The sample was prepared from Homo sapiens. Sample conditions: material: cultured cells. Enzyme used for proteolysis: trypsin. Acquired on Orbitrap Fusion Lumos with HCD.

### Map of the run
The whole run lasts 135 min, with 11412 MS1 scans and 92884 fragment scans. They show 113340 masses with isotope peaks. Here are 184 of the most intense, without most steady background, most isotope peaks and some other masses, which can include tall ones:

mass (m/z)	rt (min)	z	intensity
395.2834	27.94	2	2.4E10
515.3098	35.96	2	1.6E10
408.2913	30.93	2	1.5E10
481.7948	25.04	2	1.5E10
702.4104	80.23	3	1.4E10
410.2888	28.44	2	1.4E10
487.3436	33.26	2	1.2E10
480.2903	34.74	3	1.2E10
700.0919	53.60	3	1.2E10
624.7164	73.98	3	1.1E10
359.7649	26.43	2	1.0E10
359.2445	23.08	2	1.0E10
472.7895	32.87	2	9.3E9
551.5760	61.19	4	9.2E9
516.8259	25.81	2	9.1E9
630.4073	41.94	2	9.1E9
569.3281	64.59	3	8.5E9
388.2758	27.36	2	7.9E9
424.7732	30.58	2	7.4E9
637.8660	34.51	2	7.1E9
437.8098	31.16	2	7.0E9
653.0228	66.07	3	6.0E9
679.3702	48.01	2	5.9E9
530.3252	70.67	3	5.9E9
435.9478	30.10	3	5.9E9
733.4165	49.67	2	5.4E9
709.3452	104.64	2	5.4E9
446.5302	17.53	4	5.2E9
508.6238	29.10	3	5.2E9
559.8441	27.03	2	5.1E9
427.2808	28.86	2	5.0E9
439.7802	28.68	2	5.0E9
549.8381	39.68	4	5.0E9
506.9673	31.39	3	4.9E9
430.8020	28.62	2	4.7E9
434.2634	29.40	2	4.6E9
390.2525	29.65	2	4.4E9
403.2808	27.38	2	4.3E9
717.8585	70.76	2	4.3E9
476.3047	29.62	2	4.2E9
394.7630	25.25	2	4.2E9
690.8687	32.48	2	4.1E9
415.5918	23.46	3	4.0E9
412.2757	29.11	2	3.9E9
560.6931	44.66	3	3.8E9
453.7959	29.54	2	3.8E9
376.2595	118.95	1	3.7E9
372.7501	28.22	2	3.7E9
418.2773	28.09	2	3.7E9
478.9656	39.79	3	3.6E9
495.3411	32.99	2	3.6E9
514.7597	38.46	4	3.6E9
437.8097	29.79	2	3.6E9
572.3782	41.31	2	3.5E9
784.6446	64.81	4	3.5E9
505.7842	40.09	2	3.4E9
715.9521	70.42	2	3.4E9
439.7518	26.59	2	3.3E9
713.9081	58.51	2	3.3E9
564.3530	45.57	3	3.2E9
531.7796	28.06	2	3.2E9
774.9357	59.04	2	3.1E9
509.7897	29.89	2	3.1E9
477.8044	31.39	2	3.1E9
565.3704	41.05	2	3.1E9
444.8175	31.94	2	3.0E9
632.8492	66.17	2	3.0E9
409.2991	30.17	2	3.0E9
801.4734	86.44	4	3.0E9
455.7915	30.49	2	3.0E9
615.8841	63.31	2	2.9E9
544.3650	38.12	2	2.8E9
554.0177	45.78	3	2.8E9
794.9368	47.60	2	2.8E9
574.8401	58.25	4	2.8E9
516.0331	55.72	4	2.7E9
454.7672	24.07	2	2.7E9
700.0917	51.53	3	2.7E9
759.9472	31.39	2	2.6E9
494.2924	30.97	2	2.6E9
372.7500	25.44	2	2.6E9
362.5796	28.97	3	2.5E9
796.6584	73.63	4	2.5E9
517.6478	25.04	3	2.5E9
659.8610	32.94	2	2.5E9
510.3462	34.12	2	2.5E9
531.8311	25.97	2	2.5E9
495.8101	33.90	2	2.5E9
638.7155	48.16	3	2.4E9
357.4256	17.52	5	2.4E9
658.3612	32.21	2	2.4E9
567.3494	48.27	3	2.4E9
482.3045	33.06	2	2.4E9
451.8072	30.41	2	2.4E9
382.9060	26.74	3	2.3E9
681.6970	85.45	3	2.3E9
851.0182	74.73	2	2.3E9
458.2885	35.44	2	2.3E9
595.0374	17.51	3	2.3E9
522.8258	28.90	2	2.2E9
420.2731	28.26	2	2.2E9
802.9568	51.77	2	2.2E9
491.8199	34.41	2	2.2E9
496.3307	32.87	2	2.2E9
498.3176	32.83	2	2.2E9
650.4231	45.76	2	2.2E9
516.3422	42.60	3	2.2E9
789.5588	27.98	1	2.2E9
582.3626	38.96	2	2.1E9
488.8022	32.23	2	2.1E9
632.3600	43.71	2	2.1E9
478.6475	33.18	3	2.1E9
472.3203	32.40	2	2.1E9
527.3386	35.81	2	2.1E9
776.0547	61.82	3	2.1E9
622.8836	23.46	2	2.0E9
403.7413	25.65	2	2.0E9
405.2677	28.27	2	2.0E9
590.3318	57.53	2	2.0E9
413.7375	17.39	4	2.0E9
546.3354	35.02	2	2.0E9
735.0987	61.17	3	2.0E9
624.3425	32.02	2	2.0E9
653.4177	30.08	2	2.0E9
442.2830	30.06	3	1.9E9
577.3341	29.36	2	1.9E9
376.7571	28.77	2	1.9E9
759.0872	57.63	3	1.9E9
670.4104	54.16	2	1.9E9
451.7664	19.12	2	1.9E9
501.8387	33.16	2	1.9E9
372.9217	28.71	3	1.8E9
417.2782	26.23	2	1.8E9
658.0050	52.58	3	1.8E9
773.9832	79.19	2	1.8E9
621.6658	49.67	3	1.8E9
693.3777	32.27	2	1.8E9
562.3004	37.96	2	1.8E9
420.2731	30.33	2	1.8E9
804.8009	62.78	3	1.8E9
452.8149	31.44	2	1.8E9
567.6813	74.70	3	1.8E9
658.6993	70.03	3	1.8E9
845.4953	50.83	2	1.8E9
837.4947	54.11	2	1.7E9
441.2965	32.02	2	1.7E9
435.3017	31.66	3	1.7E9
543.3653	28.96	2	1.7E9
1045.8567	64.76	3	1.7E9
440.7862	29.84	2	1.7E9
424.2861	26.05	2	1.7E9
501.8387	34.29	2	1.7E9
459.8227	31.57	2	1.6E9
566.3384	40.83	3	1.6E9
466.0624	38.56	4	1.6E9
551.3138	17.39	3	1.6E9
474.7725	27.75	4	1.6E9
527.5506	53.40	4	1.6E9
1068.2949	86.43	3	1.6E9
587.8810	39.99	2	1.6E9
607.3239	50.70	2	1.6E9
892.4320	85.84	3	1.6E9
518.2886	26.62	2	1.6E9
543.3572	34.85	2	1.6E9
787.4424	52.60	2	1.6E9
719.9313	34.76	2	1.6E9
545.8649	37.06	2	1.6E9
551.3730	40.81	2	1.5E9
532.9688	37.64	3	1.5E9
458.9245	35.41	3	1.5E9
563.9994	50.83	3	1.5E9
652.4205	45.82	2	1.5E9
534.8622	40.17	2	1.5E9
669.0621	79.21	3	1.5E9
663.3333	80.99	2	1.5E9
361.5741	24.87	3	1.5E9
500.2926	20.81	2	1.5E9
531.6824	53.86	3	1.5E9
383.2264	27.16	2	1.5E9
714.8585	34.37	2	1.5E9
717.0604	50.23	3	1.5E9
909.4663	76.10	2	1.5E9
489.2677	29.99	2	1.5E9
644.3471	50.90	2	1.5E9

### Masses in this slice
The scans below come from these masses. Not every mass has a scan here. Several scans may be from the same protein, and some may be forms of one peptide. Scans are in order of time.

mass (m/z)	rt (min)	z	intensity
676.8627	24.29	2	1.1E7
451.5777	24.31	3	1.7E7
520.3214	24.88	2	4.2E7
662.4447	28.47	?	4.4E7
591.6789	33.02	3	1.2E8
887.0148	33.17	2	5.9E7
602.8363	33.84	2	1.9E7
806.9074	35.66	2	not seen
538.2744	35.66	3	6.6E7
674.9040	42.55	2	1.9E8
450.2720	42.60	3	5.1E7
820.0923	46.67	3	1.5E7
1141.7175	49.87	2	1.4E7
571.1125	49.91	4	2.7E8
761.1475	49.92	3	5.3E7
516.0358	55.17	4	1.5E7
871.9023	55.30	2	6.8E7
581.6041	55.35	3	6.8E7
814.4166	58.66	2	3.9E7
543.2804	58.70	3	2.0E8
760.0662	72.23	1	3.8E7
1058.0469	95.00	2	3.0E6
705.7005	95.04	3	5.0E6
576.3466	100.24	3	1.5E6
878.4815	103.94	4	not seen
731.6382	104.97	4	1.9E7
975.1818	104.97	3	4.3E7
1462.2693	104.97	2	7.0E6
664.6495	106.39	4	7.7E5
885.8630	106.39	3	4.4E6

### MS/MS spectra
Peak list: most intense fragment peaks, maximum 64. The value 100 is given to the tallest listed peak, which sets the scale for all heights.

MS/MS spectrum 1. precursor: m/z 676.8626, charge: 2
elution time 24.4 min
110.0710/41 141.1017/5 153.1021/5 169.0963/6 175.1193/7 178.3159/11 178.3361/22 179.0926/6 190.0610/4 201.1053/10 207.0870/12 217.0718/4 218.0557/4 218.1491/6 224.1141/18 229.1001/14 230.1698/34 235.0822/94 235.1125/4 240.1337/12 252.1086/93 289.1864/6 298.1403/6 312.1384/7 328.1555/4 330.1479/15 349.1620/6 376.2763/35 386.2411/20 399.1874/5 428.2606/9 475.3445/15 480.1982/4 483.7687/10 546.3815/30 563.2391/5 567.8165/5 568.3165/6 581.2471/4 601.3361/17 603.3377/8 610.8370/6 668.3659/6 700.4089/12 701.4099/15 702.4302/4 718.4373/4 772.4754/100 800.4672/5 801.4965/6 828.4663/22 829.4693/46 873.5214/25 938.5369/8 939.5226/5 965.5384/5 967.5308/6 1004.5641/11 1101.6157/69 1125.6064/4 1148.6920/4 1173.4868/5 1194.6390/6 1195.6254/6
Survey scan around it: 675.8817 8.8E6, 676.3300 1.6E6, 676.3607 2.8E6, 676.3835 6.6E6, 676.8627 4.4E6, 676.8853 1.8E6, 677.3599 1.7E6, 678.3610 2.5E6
Assignments: 110.07 (imm. H), 201.11 (int. PM-28), 224.11 (a2), 229.10 (int. PM), 230.17 (cleaved tag), 235.08 (b2-17), 252.11 (b2), 298.14 (int. PEA), 312.14 (int. PMT-18), 330.15 (int. PMT), 349.16 (b3), 376.28 (y1), 399.19 (int. TPEA), 428.26 (y6-18^2), 475.34 (y2), 480.20 (b4), 546.38 (y3), 563.24 (b5-18), 581.25 (b5), 610.84 (y9-18^2), 772.48 (y5), 873.52 (y6), 1004.56 (y7), 1101.62 (y8)
What it could be:
* NHPMTPEAVK[+229.1629] (confidence 99%)
Source protein: Peroxisomal multifunctional enzyme type 2 (HSD17B4, P51659)

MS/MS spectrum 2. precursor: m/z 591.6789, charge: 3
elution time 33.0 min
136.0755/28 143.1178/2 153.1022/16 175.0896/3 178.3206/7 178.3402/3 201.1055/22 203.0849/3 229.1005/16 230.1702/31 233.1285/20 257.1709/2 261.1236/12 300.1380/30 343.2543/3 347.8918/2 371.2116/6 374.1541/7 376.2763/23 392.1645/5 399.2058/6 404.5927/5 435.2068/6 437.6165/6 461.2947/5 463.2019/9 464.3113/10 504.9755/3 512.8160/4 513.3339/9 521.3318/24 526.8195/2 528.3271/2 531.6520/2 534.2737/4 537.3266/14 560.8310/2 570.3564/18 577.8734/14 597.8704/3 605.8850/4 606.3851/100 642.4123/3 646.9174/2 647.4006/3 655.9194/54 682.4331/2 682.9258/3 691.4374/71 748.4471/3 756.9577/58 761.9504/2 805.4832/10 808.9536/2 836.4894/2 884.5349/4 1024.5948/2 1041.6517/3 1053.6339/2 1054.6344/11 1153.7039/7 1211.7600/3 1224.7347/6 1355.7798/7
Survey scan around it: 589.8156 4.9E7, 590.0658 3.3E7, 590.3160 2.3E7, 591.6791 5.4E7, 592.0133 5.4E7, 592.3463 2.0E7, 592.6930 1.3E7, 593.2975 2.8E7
Assignments: 136.08 (imm. Y), 175.09 (int. MA-28), 201.11 (int. PM-28), 203.08 (int. MA), 229.10 (int. PM), 230.17 (cleaved tag), 233.13 (a2), 257.17 (y2^2), 261.12 (b2), 300.14 (int. PMA), 374.15 (b3-18), 376.28 (y1), 392.16 (b3), 399.21 (int. PMAV), 435.21 (a4), 461.29 (y9^3), 463.20 (b4), 464.31 (y4^2), 504.98 (y10^3), 512.82 (y5-17^2), 513.33 (y2), 521.33 (y5^2), 537.33 (y11^3), 570.36 (y3), 577.87 (y6^2), 597.87 (y7-17^2), 606.39 (y7^2), 642.41 (int. GLNK[+229.1629]), 647.40 (y8-17^2), 655.92 (y8^2), 682.93 (y9-17^2), 691.44 (y9^2), 748.45 (y10-17^2), 756.96 (y10^2), 805.48 (y11^2), 1041.65 (y5), 1211.76 (y7)
What it could be:
* YPMAVGLNK[+229.1629]GHK[+229.1629] (confidence 99%)
Source protein: Large ribosomal subunit protein eL36 (RPL36, Q9Y3U8)

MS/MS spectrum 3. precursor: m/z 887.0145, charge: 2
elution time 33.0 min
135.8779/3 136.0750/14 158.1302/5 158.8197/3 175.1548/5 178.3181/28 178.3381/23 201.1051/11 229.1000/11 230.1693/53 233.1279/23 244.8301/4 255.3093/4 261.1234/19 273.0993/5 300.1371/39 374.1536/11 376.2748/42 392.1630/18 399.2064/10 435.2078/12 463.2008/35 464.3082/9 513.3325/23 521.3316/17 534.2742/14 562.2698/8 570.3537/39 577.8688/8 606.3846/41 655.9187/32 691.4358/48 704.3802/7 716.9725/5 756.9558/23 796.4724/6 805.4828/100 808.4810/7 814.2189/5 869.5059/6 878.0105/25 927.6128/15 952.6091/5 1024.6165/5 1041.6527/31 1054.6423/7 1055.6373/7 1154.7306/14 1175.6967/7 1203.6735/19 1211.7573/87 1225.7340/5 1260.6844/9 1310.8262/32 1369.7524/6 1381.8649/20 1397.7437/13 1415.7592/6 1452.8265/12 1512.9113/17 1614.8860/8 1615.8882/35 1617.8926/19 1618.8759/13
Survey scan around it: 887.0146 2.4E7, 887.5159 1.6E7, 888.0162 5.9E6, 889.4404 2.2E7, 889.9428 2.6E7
The same neutral mass as scan 2, at another charge and at about the same time. The peaks in common include that scan's y5, y6^2, y7, y7^2, y8^2, y9^2, y10^2 and y11^2.
Assignments: 136.08 (imm. Y), 201.11 (int. PM-28), 229.10 (int. PM), 230.17 (cleaved tag), 233.13 (a2), 261.12 (b2), 300.14 (int. PMA), 374.15 (b3-18), 376.27 (y1), 392.16 (b3), 399.21 (int. PMAV), 435.21 (a4), 463.20 (b4), 513.33 (y2), 534.27 (a5), 562.27 (b5), 570.35 (y3), 577.87 (y6^2), 606.38 (y7^2), 655.92 (y8^2), 691.44 (y9^2), 756.96 (y10^2), 805.48 (y11^2), 878.01 (parent-18^2), 927.61 (y4), 1024.62 (y5-17), 1041.65 (y5), 1154.73 (y6), 1203.67 (b9), 1211.76 (y7), 1260.68 (b10), 1310.83 (y8), 1369.75 (a11), 1381.86 (y9), 1397.74 (b11), 1512.91 (y10)
What it could be:
* YPMAVGLNK[+229.1629]GHK[+229.1629] (confidence 99%)
Source protein: Large ribosomal subunit protein eL36 (RPL36, Q9Y3U8)

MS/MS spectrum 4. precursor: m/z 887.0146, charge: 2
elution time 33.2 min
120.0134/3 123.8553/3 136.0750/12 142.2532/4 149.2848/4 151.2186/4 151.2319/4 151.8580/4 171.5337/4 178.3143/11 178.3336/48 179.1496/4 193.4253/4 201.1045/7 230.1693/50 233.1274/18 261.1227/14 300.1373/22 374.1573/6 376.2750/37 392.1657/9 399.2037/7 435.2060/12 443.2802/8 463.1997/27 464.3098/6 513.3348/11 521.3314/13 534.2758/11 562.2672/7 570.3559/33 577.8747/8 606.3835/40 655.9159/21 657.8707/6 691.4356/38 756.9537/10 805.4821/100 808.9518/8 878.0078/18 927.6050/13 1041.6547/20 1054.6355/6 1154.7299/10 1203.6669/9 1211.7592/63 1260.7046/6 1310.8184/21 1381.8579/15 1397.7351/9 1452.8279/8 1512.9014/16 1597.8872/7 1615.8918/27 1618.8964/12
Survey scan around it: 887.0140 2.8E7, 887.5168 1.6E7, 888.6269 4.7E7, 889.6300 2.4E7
The same precursor as scan 3 and at about the same time. Recurring here: that scan's y7^2, y8, y8^2, y9, y9^2, y10, y10^2 and y11^2.
Assignments: 136.08 (imm. Y), 230.17 (cleaved tag), 233.13 (a2), 261.12 (b2), 300.14 (int. PMA), 374.16 (b3-18), 376.28 (y1), 392.17 (b3), 399.20 (int. PMAV), 435.21 (a4), 463.20 (b4), 513.33 (y2), 534.28 (a5), 562.27 (b5), 570.36 (y3), 577.87 (y6^2), 606.38 (y7^2), 655.92 (y8^2), 691.44 (y9^2), 756.95 (y10^2), 805.48 (y11^2), 878.01 (parent-18^2), 927.61 (y4), 1041.65 (y5), 1154.73 (y6), 1203.67 (b9), 1211.76 (y7), 1260.70 (b10), 1310.82 (y8), 1381.86 (y9), 1397.74 (b11), 1512.90 (y10)
What it could be:
* YPMAVGLNK[+229.1629]GHK[+229.1629] (confidence 99%)
Source protein: Large ribosomal subunit protein eL36 (RPL36, Q9Y3U8)

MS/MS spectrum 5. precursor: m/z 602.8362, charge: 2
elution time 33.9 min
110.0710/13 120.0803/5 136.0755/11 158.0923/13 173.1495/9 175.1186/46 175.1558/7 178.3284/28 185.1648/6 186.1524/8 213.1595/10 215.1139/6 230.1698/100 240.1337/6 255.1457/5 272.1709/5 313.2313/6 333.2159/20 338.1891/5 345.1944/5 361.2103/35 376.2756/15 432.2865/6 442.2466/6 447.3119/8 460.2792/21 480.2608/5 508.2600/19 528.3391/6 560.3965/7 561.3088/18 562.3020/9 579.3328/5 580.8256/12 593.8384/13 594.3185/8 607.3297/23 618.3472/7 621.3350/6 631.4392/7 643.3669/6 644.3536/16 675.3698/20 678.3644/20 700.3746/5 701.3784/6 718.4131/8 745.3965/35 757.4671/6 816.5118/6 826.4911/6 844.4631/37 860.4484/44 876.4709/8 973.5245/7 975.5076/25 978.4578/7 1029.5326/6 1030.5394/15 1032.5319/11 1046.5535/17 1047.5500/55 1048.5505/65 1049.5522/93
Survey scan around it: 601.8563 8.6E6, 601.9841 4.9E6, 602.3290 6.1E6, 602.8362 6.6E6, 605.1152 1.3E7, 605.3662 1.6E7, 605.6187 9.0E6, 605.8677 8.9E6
Assignments: 158.09 (y1-17), 175.12 (y1), 215.11 (y2-17), 230.17 (cleaved tag), 333.22 (a1), 361.21 (b1), 432.29 (a2), 460.28 (b2), 594.32 (parent-17^2), 618.35 (b4), 675.37 (b5), 745.40 (y8), 844.46 (y9), 860.45 (b7), 973.52 (b8)
What it could be:
* [+229.1629]-MVTGGANLGR (confidence 99%)
Source protein: Small ribosomal subunit protein eS4, X isoform (RPS4X, P62701)

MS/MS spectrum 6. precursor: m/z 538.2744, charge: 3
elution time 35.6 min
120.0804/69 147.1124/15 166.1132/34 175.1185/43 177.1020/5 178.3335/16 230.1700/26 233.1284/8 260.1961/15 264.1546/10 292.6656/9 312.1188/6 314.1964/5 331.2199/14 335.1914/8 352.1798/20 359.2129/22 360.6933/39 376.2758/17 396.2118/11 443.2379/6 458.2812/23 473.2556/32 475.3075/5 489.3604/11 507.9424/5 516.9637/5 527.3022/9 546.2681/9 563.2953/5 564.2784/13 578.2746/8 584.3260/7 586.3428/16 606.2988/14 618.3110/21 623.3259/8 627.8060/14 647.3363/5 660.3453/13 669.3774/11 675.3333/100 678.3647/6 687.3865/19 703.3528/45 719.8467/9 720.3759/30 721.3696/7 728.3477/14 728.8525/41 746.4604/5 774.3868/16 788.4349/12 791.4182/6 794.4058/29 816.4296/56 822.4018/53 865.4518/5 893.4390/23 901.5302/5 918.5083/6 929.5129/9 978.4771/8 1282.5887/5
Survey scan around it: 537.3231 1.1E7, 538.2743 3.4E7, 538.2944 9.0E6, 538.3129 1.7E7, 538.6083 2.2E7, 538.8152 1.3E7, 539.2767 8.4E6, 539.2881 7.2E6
Assignments: 120.08 (imm. F), 166.11 (y2^2), 175.12 (y1), 230.17 (cleaved tag), 314.20 (y2-17), 331.22 (y2), 352.18 (y5-17^2), 359.21 (b1), 360.69 (y5^2), 396.21 (y6^2), 443.24 (y3-17), 458.28 (b2), 546.27 (int. PYER), 578.27 (y9^2), 606.30 (y4-17), 618.31 (b3), 623.33 (y4), 627.81 (y10^2), 647.34 (a4), 675.33 (b4), 703.35 (y5-17), 719.85 (b10^2), 720.38 (y5), 774.39 (y6-17), 791.42 (y6), 794.41 (a5), 822.40 (b5), 893.44 (b6), 978.48 (y8-17), 1282.59 (b9)
What it could be:
* [+229.1629]-EVC[+57.0215]GFAPYERR (confidence 99%)
Source protein: Large ribosomal subunit protein eL36 (RPL36, Q9Y3U8)

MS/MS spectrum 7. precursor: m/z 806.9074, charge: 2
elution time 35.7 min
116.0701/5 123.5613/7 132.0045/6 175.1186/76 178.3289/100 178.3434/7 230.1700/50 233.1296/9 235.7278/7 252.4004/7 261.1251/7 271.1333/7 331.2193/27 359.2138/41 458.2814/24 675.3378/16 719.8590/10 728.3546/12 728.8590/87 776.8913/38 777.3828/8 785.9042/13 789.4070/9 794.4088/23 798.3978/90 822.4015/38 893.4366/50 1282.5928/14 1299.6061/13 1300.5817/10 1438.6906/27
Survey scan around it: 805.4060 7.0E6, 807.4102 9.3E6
Same neutral mass as scan 6, at another charge and at about the same time. Recurring here: that scan's b2, b4, b5, b6, b9, b10^2, y1 and y2.
Assignments: 175.12 (y1), 230.17 (cleaved tag), 233.13 (int. PY-28), 261.13 (int. PY), 331.22 (y2), 359.21 (b1), 458.28 (b2), 675.34 (b4), 719.86 (b10^2), 794.41 (a5), 798.40 (parent-17^2), 822.40 (b5), 893.44 (b6), 1282.59 (b9), 1438.69 (b10)
What it could be:
* [+229.1629]-EVC[+57.0215]GFAPYERR (confidence 99%)
Source protein: Large ribosomal subunit protein eL36 (RPL36, Q9Y3U8)

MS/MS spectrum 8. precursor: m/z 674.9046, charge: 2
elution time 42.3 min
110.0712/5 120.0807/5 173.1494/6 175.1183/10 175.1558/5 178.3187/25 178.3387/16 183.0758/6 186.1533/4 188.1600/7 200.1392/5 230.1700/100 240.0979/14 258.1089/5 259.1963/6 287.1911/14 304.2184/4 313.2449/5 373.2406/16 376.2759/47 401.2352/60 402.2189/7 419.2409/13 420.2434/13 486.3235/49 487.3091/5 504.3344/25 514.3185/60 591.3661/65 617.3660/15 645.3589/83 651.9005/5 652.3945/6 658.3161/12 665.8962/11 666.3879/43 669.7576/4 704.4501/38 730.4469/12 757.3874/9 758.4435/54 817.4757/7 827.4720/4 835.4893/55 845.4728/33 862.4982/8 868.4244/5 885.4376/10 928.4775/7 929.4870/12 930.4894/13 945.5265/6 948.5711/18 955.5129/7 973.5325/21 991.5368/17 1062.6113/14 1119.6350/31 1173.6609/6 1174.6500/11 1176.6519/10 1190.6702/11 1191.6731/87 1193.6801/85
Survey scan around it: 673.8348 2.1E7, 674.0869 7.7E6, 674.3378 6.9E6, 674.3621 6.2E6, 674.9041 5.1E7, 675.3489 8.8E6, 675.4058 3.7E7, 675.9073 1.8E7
Assignments: 230.17 (cleaved tag), 259.20 (a1), 287.19 (b1), 373.24 (a2), 376.28 (y1), 401.24 (b2), 486.32 (a3), 487.31 (y2-17), 504.33 (y2), 514.32 (b3), 591.37 (y3), 617.37 (a4), 645.36 (b4), 665.90 (parent-18^2), 666.39 (parent-17^2), 704.45 (y4), 730.45 (a5), 758.44 (b5), 817.48 (y5-18), 827.47 (b6-18), 835.49 (y5), 845.47 (b6), 948.57 (y6), 973.53 (b7), 1062.61 (y7)
What it could be:
* [+229.1629]-GNIMLSQK[+229.1629] (confidence 99%)
Source protein: Peroxisomal multifunctional enzyme type 2 (HSD17B4, P51659)

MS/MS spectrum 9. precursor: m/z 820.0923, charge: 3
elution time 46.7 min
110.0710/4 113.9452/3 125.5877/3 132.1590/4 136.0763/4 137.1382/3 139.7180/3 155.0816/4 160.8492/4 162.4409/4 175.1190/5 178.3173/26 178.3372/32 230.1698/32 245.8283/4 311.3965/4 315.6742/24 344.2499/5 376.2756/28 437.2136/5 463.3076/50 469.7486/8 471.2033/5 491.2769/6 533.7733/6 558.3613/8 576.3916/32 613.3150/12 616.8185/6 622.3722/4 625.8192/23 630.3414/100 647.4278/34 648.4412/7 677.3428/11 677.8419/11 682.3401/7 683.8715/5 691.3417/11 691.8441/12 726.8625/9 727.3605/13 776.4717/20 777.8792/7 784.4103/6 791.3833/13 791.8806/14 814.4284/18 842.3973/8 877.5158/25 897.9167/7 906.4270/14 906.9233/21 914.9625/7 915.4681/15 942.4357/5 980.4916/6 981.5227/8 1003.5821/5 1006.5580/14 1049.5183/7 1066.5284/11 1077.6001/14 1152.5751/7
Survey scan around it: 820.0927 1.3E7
Assignments: 155.08 (int. PG), 230.17 (cleaved tag), 315.67 (b3^2), 376.28 (y1), 437.21 (int. PGPGAG), 463.31 (y2), 469.75 (b7^2), 533.77 (b9^2), 576.39 (y3), 613.32 (b3-17), 616.82 (b11-18^2), 625.82 (b11^2), 630.34 (b3), 647.43 (y4), 682.34 (b12-18^2), 691.34 (b12^2), 691.84 (b12^2 13C), 726.86 (b13^2), 727.36 (b13^2 13C), 776.47 (y5), 784.41 (b5), 791.38 (b14^2), 791.88 (b14^2 13C), 877.52 (y6), 897.92 (b16-17^2), 906.43 (b16^2), 906.92 (b16^2 13C), 914.96 (y17^2), 915.47 (y17^2 13C), 1006.56 (y7), 1049.52 (b9-17), 1077.60 (y8)
What it could be:
* [+229.1629]-REDPGPGAGPSMAETEALSK[+229.1629] (confidence 99%)
Source protein: Isoform 3 of Protein HTATIP2 (HTATIP2, Q9BUP3-3)

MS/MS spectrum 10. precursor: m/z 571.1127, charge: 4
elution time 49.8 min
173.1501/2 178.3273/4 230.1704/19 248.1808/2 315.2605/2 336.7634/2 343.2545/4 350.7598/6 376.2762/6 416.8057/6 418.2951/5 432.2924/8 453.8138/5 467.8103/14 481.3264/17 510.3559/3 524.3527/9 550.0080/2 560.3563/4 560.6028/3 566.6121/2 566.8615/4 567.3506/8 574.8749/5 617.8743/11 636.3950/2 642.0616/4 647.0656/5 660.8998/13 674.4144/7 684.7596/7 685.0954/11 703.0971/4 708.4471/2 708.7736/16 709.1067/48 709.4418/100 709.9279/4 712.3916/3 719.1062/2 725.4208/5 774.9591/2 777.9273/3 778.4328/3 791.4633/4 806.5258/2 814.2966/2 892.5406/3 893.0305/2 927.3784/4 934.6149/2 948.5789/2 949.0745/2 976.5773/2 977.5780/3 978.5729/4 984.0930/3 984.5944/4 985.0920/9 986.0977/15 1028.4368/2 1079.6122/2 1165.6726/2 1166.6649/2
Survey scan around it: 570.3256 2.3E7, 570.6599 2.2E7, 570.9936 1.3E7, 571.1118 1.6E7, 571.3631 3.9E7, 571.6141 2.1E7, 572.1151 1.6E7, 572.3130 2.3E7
Assignments: 230.17 (cleaved tag), 315.26 (a1), 343.25 (b1), 350.76 (b2^2), 376.28 (y1), 416.81 (y3^2), 432.29 (b3^2), 467.81 (b4^2), 481.33 (y4^2), 524.35 (b5^2), 566.61 (parent-18^4), 566.86 (parent-17^4), 567.35 (y6^2), 574.87 (b6^2), 617.87 (y7^2), 647.07 (y11^3), 660.90 (b8^2), 674.41 (y8^2), 709.93 (y9^2), 725.42 (b9^2), 774.96 (b10^2), 791.46 (y10^2), 934.61 (b4)
What it could be:
* [+229.1629]-LK[+229.1629]YALTGDEVK[+229.1629]K[+229.1629] (confidence 99%)
Source protein: Small ribosomal subunit protein eS4, X isoform (RPS4X, P62701) (or a close relative)

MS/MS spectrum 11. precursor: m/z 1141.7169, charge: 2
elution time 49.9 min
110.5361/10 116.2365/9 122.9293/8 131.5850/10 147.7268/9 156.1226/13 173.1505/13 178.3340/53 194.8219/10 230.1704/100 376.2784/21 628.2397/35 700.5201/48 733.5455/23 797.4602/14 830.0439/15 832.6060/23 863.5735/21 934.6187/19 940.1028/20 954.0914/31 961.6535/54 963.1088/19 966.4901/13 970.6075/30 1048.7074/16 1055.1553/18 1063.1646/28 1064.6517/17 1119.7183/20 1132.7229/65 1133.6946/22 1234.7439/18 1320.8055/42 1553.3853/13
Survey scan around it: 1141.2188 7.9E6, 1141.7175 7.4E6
Assignments: 230.17 (cleaved tag), 376.28 (y1), 700.52 (b2), 733.55 (y2), 832.61 (y3), 863.57 (b3), 934.62 (b4), 961.65 (y4), 1132.72 (parent-17^2), 1133.69 (y6), 1234.74 (y7), 1320.81 (b8)
What it could be:
* [+229.1629]-LK[+229.1629]YALTGDEVK[+229.1629]K[+229.1629] via the M+1 peak (confidence 99%)
Source protein: Small ribosomal subunit protein eS4, X isoform (RPS4X, P62701) (or a close relative)

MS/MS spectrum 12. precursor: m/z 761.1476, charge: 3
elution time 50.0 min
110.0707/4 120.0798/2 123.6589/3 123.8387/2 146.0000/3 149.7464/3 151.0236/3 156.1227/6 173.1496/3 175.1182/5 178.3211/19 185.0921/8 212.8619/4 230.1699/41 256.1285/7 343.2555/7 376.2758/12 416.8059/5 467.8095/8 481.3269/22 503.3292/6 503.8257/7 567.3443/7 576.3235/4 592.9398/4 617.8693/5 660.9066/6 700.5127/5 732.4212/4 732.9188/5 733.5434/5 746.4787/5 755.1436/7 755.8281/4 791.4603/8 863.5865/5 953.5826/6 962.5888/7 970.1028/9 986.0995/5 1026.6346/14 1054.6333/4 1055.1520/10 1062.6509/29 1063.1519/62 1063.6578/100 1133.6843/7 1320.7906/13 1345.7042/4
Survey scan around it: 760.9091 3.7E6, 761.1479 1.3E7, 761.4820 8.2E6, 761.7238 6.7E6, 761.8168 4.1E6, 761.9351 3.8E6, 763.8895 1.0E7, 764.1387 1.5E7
Same neutral mass as scan 10, in a different charge state and at about the same time. Shared peaks include that scan's b4^2, b8^2, y1, y3^2, y4^2, y6^2, y7^2 and y10^2.
Assignments: 230.17 (cleaved tag), 343.26 (b1), 376.28 (y1), 416.81 (y3^2), 467.81 (b4^2), 481.33 (y4^2), 567.34 (y6^2), 617.87 (y7^2), 660.91 (b8^2), 700.51 (b2), 733.54 (y2), 755.14 (parent-18^3), 791.46 (y10^2), 863.59 (b3), 953.58 (b11^2), 970.10 (y11^2), 1133.68 (y6), 1320.79 (b8)
What it could be:
* [+229.1629]-LK[+229.1629]YALTGDEVK[+229.1629]K[+229.1629] (confidence 99%)
Source protein: Small ribosomal subunit protein eS4, X isoform (RPS4X, P62701) (or a close relative)

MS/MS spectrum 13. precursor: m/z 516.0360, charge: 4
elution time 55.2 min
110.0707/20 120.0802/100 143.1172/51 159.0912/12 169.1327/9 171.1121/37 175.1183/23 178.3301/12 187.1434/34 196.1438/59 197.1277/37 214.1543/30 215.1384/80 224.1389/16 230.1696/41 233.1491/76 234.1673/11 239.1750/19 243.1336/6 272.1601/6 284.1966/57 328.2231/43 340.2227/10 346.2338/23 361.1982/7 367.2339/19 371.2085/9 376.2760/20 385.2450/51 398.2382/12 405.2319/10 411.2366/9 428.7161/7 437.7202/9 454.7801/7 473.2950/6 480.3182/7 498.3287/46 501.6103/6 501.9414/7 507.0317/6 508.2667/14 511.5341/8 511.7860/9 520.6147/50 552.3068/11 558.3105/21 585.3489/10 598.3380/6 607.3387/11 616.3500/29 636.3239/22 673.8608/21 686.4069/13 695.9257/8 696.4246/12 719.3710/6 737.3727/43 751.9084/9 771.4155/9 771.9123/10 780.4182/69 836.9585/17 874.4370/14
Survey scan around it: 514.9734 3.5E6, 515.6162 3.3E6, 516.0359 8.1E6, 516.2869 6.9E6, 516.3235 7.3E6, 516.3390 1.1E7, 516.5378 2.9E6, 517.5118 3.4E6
Assignments: 110.07 (imm. H), 120.08 (imm. F), 143.12 (int. LG-28), 159.09 (imm. W), 171.11 (int. LG), 175.12 (y1), 214.15 (a2), 224.14 (b2-18), 230.17 (cleaved tag), 361.20 (y2), 371.21 (b3-18), 411.24 (y7^3), 428.72 (y6-18^2), 437.72 (y6^2), 473.30 (int. DK[+229.1629]), 501.61 (y10^3), 501.94 (y10^3 13C), 508.27 (y3), 511.53 (parent-18^4), 511.79 (parent-17^4), 520.61 (y11^3), 558.31 (y12^3), 585.35 (b9-18^2), 598.34 (b6-18), 607.34 (y13^3), 616.35 (b6), 636.32 (y4), 673.86 (y8^2), 719.37 (y5-18), 737.37 (y5), 751.91 (y10^2), 771.42 (y11-18^2), 771.91 (y11-17^2), 780.42 (y11^2), 836.96 (y12^2), 874.44 (y6)
What it could be:
* QIFLGGVDK[+229.1629]HTQFWR (confidence 99%)
Source protein: ADP/ATP translocase 3 (SLC25A6, P12236)

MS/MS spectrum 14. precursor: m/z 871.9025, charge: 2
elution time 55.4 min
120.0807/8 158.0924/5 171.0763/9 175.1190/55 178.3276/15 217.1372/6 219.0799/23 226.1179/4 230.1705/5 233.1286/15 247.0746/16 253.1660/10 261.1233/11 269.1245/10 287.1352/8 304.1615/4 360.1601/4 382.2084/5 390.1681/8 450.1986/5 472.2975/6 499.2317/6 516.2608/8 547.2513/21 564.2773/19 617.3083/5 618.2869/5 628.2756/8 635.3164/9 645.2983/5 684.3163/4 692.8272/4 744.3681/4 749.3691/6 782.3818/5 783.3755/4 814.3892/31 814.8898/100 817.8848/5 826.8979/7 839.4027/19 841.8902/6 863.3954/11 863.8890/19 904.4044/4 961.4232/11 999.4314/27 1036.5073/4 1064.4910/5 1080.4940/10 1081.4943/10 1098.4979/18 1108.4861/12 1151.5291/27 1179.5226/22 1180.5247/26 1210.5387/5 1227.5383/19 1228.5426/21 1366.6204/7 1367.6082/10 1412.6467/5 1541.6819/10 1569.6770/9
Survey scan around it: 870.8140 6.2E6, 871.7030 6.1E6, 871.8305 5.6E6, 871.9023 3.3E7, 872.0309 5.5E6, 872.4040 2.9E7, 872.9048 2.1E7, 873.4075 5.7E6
Assignments: 120.08 (imm. F), 158.09 (y1-17), 175.12 (y1), 219.08 (a2), 233.13 (int. PY-28), 247.07 (b2), 261.12 (int. PY), 287.14 (y2-17), 304.16 (y2), 360.16 (b3), 390.17 (int. PYE), 450.20 (y3-17), 499.23 (b4-17), 516.26 (b4), 547.25 (y4-17), 564.28 (y4), 617.31 (y5-18), 618.29 (y5-17), 628.28 (b5-17), 635.32 (y5), 645.30 (b5), 744.37 (b6), 782.38 (y6), 814.39 (y13^2), 839.40 (y7), 863.40 (parent-17^2), 904.40 (b7), 961.42 (b8), 999.43 (y8), 1080.49 (y9-18), 1081.49 (y9-17), 1098.50 (y9), 1108.49 (b9), 1151.53 (a10), 1179.52 (b10), 1180.52 (b10 13C), 1210.54 (y10-17), 1227.54 (y10), 1228.54 (y10 13C), 1366.62 (y11-17)
What it could be:
* DMIREVC[+57.0215]GFAPYER (confidence 99%)
Source protein: Large ribosomal subunit protein eL36 (RPL36, Q9Y3U8)

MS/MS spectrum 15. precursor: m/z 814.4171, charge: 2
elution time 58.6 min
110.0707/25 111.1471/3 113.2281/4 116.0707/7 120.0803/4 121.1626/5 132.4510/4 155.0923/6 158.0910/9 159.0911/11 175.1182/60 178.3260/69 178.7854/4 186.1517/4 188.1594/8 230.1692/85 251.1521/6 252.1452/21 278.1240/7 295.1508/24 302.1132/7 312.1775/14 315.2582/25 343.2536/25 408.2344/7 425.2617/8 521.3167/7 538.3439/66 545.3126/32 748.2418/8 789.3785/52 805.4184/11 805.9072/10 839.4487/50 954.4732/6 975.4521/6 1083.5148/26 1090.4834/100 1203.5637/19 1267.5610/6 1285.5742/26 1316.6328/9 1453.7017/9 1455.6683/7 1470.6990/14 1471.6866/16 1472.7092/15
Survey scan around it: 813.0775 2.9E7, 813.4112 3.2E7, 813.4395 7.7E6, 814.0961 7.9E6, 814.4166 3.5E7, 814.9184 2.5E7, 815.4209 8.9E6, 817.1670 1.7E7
Assignments: 110.07 (imm. H), 158.09 (y1-17), 159.09 (imm. W), 175.12 (y1), 230.17 (cleaved tag), 295.15 (y2-17), 302.11 (int. DW), 312.18 (y2), 315.26 (a1), 343.25 (b1), 408.23 (y3-17), 425.26 (y3), 521.32 (y4-17), 538.34 (y4), 545.31 (b3), 789.38 (b5), 805.42 (parent-18^2), 805.91 (parent-17^2), 839.45 (y6), 954.47 (y7), 975.45 (b6), 1083.51 (y8), 1090.48 (b7), 1203.56 (b8), 1267.56 (y10-18), 1285.57 (y10), 1453.70 (b10)
What it could be:
* [+229.1629]-ISDEDWDIIHR (confidence 99%)
Source protein: Peroxisomal multifunctional enzyme type 2 (HSD17B4, P51659)

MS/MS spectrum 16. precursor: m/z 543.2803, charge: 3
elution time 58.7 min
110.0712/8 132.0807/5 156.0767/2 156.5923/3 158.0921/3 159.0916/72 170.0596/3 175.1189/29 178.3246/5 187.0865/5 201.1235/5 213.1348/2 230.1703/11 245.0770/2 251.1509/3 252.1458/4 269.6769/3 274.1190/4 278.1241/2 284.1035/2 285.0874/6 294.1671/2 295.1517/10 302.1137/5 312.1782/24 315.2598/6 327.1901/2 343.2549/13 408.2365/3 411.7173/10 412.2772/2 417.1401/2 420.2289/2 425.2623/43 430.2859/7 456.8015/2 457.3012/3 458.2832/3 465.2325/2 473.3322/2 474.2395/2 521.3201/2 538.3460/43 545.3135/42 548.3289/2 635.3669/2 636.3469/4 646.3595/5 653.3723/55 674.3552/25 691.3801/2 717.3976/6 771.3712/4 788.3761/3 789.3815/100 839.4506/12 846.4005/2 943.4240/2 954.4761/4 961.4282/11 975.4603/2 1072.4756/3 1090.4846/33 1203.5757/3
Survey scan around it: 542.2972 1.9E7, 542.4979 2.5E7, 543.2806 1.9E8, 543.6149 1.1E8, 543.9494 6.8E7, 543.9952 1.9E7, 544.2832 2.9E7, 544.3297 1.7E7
Same neutral mass as scan 15, at another charge and at about the same time. Shared peaks include scan 15's b7, b8, y1, y2, y3, y4, y6 and y7.
Assignments: 110.07 (imm. H), 156.59 (y2^2), 158.09 (y1-17), 159.09 (imm. W), 175.12 (y1), 213.13 (y3^2), 230.17 (cleaved tag), 245.08 (int. DE), 251.15 (int. IH), 269.68 (y4^2), 274.12 (int. DW-28), 294.17 (y2-18), 295.15 (y2-17), 302.11 (int. DW), 312.18 (y2), 315.26 (a1), 327.19 (y5^2), 343.25 (b1), 408.24 (y3-17), 411.72 (y6-17^2), 412.28 (b2-18), 417.14 (int. DWD), 420.23 (y6^2), 425.26 (y3), 430.29 (b2), 521.32 (y4-17), 538.35 (y4), 545.31 (b3), 635.37 (y5-18), 636.35 (y5-17), 646.36 (a4), 653.37 (y5), 674.36 (b4), 771.37 (b5-18), 789.38 (b5), 839.45 (y6), 954.48 (y7), 975.46 (b6), 1072.48 (b7-18), 1090.48 (b7), 1203.58 (b8)
What it could be:
* [+229.1629]-ISDEDWDIIHR (confidence 99%)
Source protein: Peroxisomal multifunctional enzyme type 2 (HSD17B4, P51659)

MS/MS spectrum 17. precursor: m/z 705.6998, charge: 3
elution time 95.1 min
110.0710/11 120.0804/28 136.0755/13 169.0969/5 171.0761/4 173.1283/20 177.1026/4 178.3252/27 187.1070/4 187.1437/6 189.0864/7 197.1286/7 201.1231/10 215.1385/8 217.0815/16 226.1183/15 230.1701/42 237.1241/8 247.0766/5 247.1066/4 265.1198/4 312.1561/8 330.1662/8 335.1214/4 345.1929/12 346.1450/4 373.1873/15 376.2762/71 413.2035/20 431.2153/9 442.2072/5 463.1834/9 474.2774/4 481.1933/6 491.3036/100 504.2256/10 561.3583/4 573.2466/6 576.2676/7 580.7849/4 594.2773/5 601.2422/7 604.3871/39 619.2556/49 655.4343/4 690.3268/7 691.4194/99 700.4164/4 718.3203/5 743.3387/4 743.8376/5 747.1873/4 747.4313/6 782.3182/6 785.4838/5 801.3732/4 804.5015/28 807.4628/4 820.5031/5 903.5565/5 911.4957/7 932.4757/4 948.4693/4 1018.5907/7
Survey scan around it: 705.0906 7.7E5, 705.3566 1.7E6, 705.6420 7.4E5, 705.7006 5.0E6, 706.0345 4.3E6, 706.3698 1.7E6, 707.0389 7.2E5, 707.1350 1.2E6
Assignments: 120.08 (imm. F), 136.08 (imm. Y), 169.10 (int. PA), 173.13 (int. IS-28), 187.14 (int. IT-28), 189.09 (a2), 197.13 (int. IT-18), 201.12 (int. IS), 215.14 (int. IT), 217.08 (b2), 226.12 (int. PAG), 230.17 (cleaved tag), 237.12 (int. TY-28), 247.08 (int. MD), 247.11 (int. TY-18), 265.12 (int. TY), 312.16 (b3-18), 330.17 (b3), 346.15 (int. MDV), 373.19 (int. PAGF), 376.28 (y1), 413.20 (b4-18), 431.22 (b4), 474.28 (y2-17), 491.30 (y2), 504.23 (int. PAGFM), 576.27 (b5-18), 594.28 (b5), 604.39 (y3), 619.26 (int. PAGFMD), 691.42 (y4), 801.37 (b8-18), 804.50 (y5), 1018.59 (y7)
What it could be:
* TDITYPAGFMDVISIDK[+229.1629] (confidence 99%)
Source protein: Small ribosomal subunit protein eS4, X isoform (RPS4X, P62701)

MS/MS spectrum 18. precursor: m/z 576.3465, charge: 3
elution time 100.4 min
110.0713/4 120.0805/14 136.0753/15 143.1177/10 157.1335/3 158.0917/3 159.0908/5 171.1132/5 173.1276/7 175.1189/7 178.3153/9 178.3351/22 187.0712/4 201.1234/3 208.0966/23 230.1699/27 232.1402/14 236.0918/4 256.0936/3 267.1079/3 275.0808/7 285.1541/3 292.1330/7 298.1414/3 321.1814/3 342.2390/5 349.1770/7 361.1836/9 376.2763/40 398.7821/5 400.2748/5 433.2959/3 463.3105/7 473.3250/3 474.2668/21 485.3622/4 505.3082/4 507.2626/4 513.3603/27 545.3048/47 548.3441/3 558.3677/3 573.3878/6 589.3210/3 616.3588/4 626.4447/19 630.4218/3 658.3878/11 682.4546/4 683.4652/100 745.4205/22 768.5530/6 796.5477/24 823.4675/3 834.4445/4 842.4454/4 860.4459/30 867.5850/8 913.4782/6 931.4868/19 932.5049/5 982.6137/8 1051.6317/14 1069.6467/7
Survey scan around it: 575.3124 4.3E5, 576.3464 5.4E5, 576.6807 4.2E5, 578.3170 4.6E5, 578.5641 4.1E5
Assignments: 143.12 (int. GL-28), 158.09 (y1-17), 171.11 (int. GL), 173.13 (int. SL-28), 175.12 (y1), 187.07 (int. AN[+0.9840]), 201.12 (int. SL), 230.17 (cleaved tag), 232.14 (y2), 321.18 (y6-17^2), 361.18 (y3), 400.27 (b2), 474.27 (y4), 485.36 (a3), 513.36 (b3), 545.30 (y5), 626.44 (b4), 658.39 (y6), 683.47 (b5), 745.42 (y7), 768.55 (a6), 796.55 (b6), 860.45 (y8), 867.59 (b7), 913.48 (y9-18), 931.49 (y9), 982.61 (b8), 1051.63 (b9-18), 1069.65 (b9)
What it could be:
* [+229.1629]-LGLLGLAN[+0.9840]SLAIEGR (confidence 99%)
Source protein: Peroxisomal multifunctional enzyme type 2 (HSD17B4, P51659)

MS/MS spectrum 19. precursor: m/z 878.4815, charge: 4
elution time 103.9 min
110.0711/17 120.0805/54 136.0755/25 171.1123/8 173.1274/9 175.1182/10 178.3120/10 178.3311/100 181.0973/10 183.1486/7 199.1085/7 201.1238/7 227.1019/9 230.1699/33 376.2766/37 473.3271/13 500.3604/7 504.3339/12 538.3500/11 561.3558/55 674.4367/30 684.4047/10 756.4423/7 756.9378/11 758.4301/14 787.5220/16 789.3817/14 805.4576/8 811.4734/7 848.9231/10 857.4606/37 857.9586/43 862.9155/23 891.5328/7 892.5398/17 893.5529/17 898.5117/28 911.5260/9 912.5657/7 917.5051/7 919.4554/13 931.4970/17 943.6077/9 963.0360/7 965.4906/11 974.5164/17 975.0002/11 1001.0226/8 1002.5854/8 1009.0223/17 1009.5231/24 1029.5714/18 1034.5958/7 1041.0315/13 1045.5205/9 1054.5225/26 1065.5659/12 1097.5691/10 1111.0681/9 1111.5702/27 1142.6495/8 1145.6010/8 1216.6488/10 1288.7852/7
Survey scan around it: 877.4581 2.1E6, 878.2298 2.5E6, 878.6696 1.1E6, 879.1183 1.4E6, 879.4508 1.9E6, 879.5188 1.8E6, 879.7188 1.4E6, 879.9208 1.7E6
Assignments: 120.08 (imm. F), 136.08 (imm. Y), 230.17 (cleaved tag), 376.28 (y1), 504.33 (y2), 538.35 (b5^2), 561.36 (y3), 674.44 (y4), 684.40 (b7^2), 756.44 (b9^2), 756.94 (b9^2 13C), 787.52 (y5), 857.46 (b11^2), 857.96 (b11^2 13C), 898.51 (y14^2), 943.61 (y7), 965.49 (b13-18^2), 974.52 (b13^2), 1045.52 (b14-18^2), 1054.52 (b14^2), 1111.07 (b15^2), 1111.57 (b15^2 13C), 1288.79 (y10)
What it could be:
* [+229.1629]-DLK[+229.1629]FIYEGSSDFSC[+57.0215]LPTFGVIIGQK[+229.1629] via the M+2 peak (confidence 99%)
Source protein: Peroxisomal multifunctional enzyme type 2 (HSD17B4, P51659)

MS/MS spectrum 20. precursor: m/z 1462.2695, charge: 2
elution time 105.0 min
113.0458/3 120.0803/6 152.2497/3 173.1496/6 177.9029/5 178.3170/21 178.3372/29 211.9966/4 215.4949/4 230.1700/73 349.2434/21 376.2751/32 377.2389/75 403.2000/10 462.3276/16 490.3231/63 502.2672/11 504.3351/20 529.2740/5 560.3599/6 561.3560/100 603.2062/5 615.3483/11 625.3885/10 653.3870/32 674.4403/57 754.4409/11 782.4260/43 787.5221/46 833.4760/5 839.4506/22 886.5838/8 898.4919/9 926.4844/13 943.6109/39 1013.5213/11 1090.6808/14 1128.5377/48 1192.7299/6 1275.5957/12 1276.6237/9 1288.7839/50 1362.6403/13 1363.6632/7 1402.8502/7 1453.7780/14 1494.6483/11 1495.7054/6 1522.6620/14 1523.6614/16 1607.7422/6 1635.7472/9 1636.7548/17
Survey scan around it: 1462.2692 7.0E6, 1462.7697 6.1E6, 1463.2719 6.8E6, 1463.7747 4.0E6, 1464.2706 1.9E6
Assignments: 120.08 (imm. F), 230.17 (cleaved tag), 349.24 (a1), 376.28 (y1), 377.24 (b1), 403.20 (int. PTFG), 462.33 (a2), 490.32 (b2), 502.27 (int. PTFGV), 504.34 (y2), 561.36 (y3), 615.35 (int. PTFGVI), 625.39 (a3), 653.39 (b3), 674.44 (y4), 782.43 (b4), 787.52 (y5), 839.45 (b5), 886.58 (y6), 898.49 (y14^2), 926.48 (b6), 943.61 (y7), 1013.52 (b7), 1090.68 (y8), 1128.54 (b8), 1275.60 (b9), 1288.78 (y10), 1362.64 (b10), 1522.66 (b11), 1523.66 (b11 13C), 1635.75 (b12), 1636.75 (b12 13C)
What it could be:
* [+229.1629]-FIYEGSSDFSC[+57.0215]LPTFGVIIGQK[+229.1629] (confidence 99%)
Source protein: Peroxisomal multifunctional enzyme type 2 (HSD17B4, P51659)

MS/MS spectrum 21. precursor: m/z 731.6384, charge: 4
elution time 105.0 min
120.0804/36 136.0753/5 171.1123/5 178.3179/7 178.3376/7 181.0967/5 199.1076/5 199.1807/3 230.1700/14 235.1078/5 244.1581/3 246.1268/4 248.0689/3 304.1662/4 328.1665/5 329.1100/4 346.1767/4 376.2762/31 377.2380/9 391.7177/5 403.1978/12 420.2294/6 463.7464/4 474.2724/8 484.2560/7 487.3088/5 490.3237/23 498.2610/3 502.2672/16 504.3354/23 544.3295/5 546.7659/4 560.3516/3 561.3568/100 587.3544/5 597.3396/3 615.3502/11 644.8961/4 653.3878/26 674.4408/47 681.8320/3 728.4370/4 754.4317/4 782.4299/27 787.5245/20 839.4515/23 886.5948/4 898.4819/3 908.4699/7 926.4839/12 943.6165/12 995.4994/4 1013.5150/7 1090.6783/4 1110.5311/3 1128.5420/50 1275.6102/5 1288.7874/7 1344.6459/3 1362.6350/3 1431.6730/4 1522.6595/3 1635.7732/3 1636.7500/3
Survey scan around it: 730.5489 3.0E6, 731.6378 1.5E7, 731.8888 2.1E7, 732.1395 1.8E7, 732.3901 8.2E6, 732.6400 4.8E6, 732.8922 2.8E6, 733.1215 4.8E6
Same neutral mass as scan 20, in a different charge state and at about the same time. Shared peaks include scan 20's y2, y3, y4, y5, y6, y7, y8 and y10.
Assignments: 120.08 (imm. F), 136.08 (imm. Y), 171.11 (int. IG), 181.10 (int. PT-18), 199.11 (int. PT), 230.17 (cleaved tag), 235.11 (int. FS), 244.16 (y2-17^2), 248.07 (int. SC[+57.0215]), 304.17 (int. FGV), 328.17 (int. PTF-18), 346.18 (int. PTF), 376.28 (y1), 377.24 (b1), 403.20 (int. PTFG), 487.31 (y2-17), 490.32 (b2), 502.27 (int. PTFGV), 504.34 (y2), 544.33 (y3-17), 561.36 (y3), 615.35 (int. PTFGVI), 644.90 (y10^2), 653.39 (b3), 674.44 (y4), 754.43 (a4), 782.43 (b4), 787.52 (y5), 839.45 (b5), 886.59 (y6), 908.47 (b6-18), 926.48 (b6), 943.62 (y7), 995.50 (b7-18), 1013.52 (b7), 1090.68 (y8), 1110.53 (b8-18), 1128.54 (b8), 1275.61 (b9), 1288.79 (y10), 1362.64 (b10), 1635.77 (b12)
What it could be:
* [+229.1629]-FIYEGSSDFSC[+57.0215]LPTFGVIIGQK[+229.1629] (confidence 99%)
Source protein: Peroxisomal multifunctional enzyme type 2 (HSD17B4, P51659)

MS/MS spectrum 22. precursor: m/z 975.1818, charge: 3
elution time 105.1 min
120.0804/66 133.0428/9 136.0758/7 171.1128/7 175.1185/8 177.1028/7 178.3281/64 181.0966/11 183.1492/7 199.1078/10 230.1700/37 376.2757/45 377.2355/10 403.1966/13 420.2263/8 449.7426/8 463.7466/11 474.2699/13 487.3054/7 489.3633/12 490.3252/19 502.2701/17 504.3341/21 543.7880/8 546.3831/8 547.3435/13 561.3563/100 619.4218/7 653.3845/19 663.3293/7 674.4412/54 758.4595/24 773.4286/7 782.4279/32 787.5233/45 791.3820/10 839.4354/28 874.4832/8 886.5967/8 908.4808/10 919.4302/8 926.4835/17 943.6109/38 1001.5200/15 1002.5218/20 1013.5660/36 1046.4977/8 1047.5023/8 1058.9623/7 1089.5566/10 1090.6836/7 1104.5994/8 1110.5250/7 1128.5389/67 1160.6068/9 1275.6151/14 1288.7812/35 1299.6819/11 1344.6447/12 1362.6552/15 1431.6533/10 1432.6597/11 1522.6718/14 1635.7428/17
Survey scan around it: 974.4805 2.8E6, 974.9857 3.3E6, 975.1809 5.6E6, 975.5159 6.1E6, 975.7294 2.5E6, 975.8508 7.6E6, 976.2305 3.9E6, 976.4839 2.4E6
Same neutral mass as scan 20, at another charge and at about the same time. The peaks in common include scan 20's y2, y3, y4, y5, y6, y7, y8 and y10.
Assignments: 120.08 (imm. F), 133.04 (imm. C(cam)), 136.08 (imm. Y), 171.11 (int. IG), 181.10 (int. PT-18), 199.11 (int. PT), 230.17 (cleaved tag), 376.28 (y1), 377.24 (b1), 403.20 (int. PTFG), 487.31 (y2-17), 490.33 (b2), 504.33 (y2), 561.36 (y3), 653.38 (b3), 674.44 (y4), 782.43 (b4), 787.52 (y5), 886.60 (y6), 908.48 (b6-18), 926.48 (b6), 943.61 (y7), 1090.68 (y8), 1110.53 (b8-18), 1128.54 (b8), 1275.62 (b9), 1288.78 (y10), 1344.64 (b10-18), 1362.66 (b10), 1522.67 (b11), 1635.74 (b12)
What it could be:
* [+229.1629]-FIYEGSSDFSC[+57.0215]LPTFGVIIGQK[+229.1629] (confidence 99%)
Source protein: Peroxisomal multifunctional enzyme type 2 (HSD17B4, P51659)

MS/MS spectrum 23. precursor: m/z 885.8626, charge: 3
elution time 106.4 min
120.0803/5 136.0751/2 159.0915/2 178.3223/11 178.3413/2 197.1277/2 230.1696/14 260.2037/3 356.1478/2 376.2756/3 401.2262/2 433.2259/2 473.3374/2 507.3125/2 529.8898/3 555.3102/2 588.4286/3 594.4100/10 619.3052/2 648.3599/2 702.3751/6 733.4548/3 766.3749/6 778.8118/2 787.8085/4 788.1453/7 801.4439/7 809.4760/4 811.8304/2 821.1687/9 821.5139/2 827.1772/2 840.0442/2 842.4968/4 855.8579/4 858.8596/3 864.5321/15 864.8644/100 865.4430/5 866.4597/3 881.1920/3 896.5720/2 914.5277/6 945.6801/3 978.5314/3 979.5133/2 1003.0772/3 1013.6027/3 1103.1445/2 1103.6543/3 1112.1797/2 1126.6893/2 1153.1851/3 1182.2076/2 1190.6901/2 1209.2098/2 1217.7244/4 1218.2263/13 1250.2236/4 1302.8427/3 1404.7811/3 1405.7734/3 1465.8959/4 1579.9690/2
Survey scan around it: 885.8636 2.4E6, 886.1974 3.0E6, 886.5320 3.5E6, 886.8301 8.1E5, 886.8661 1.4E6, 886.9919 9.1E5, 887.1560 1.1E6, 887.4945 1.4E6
Assignments: 120.08 (imm. F), 136.08 (imm. Y), 230.17 (cleaved tag), 529.89 (y5^2), 555.31 (b5-64), 588.43 (y3), 594.41 (y6^2), 619.31 (b5), 702.38 (b6-64), 733.45 (y8^2), 766.37 (b6), 801.44 (b7-64), 864.53 (parent-64^3), 865.44 (b7), 914.53 (b8-64), 945.68 (y4), 978.53 (b8), 1013.60 (b9-64), 1126.69 (b10-64), 1190.69 (b10), 1302.84 (y7), 1404.78 (b12-64), 1405.77 (b12-64 13C), 1465.90 (y8)
What it could be:
* [+229.1629]-GM[+15.9949]GGAFVLVLYDELK[+229.1629]K[+229.1629]VI (confidence 99%)
Source protein: ADP/ATP translocase 3 (SLC25A6, P12236)

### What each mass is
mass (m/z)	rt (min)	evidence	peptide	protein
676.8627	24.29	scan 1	NHPMTPEAVK[+229.1629]	HSD17B4
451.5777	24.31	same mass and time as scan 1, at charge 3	NHPMTPEAVK[+229.1629]	HSD17B4
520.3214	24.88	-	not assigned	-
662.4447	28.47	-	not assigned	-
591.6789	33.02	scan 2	YPMAVGLNK[+229.1629]GHK[+229.1629]	RPL36
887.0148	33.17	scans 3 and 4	YPMAVGLNK[+229.1629]GHK[+229.1629]	RPL36
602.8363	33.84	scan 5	[+229.1629]-MVTGGANLGR	RPS4X
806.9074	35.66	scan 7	[+229.1629]-EVC[+57.0215]GFAPYERR	RPL36
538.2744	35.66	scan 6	[+229.1629]-EVC[+57.0215]GFAPYERR	RPL36
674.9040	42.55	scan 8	[+229.1629]-GNIMLSQK[+229.1629]	HSD17B4
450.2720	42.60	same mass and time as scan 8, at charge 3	[+229.1629]-GNIMLSQK[+229.1629]	HSD17B4
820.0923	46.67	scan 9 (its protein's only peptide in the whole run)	[+229.1629]-REDPGPGAGPSMAETEALSK[+229.1629]	HTATIP2 (rests on one peptide)
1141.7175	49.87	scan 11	[+229.1629]-LK[+229.1629]YALTGDEVK[+229.1629]K[+229.1629] via the M+1 peak	RPS4X (or a close relative)
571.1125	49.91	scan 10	[+229.1629]-LK[+229.1629]YALTGDEVK[+229.1629]K[+229.1629]	RPS4X (or a close relative)
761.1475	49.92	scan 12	[+229.1629]-LK[+229.1629]YALTGDEVK[+229.1629]K[+229.1629]	RPS4X (or a close relative)
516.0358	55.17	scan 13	QIFLGGVDK[+229.1629]HTQFWR	SLC25A6
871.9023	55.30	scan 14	DMIREVC[+57.0215]GFAPYER	RPL36
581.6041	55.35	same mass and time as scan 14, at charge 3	DMIREVC[+57.0215]GFAPYER	RPL36
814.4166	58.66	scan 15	[+229.1629]-ISDEDWDIIHR	HSD17B4
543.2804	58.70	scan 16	[+229.1629]-ISDEDWDIIHR	HSD17B4
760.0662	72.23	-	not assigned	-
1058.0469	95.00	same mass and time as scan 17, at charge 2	TDITYPAGFMDVISIDK[+229.1629]	RPS4X
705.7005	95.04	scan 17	TDITYPAGFMDVISIDK[+229.1629]	RPS4X
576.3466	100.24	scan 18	[+229.1629]-LGLLGLAN[+0.9840]SLAIEGR	HSD17B4
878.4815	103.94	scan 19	[+229.1629]-DLK[+229.1629]FIYEGSSDFSC[+57.0215]LPTFGVIIGQK[+229.1629] via the M+2 peak	HSD17B4
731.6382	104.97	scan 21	[+229.1629]-FIYEGSSDFSC[+57.0215]LPTFGVIIGQK[+229.1629]	HSD17B4
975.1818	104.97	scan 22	[+229.1629]-FIYEGSSDFSC[+57.0215]LPTFGVIIGQK[+229.1629]	HSD17B4
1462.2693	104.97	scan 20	[+229.1629]-FIYEGSSDFSC[+57.0215]LPTFGVIIGQK[+229.1629]	HSD17B4
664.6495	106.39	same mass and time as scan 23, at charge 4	[+229.1629]-GM[+15.9949]GGAFVLVLYDELK[+229.1629]K[+229.1629]VI	SLC25A6
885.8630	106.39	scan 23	[+229.1629]-GM[+15.9949]GGAFVLVLYDELK[+229.1629]K[+229.1629]VI	SLC25A6

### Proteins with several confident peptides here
- Scans 1, 8, 15, 16, 18, 19, 20, 21 and 22: 6 peptides of Peroxisomal multifunctional enzyme type 2 (HSD17B4, P51659). These scans cover residues 111-121, 169-183, 261-270, 360-384 and 718-725 of its 736 residues.
- Scans 2, 3, 4, 6, 7 and 14: 3 peptides of Large ribosomal subunit protein eL36 (RPL36, Q9Y3U8). These scans cover residues 5-16 and 42-56 of its 105 residues.
- Scans 5, 10, 11, 12 and 17: 3 peptides of Small ribosomal subunit protein eS4, X isoform (RPS4X, P62701). These scans cover residues 52-63, 78-94 and 182-191 of its 263 residues. 1 of the peptides could also come from a close relative.
- Scans 13 and 23: 2 peptides of ADP/ATP translocase 3 (SLC25A6, P12236). These scans cover residues 97-111 and 281-298 of its 298 residues.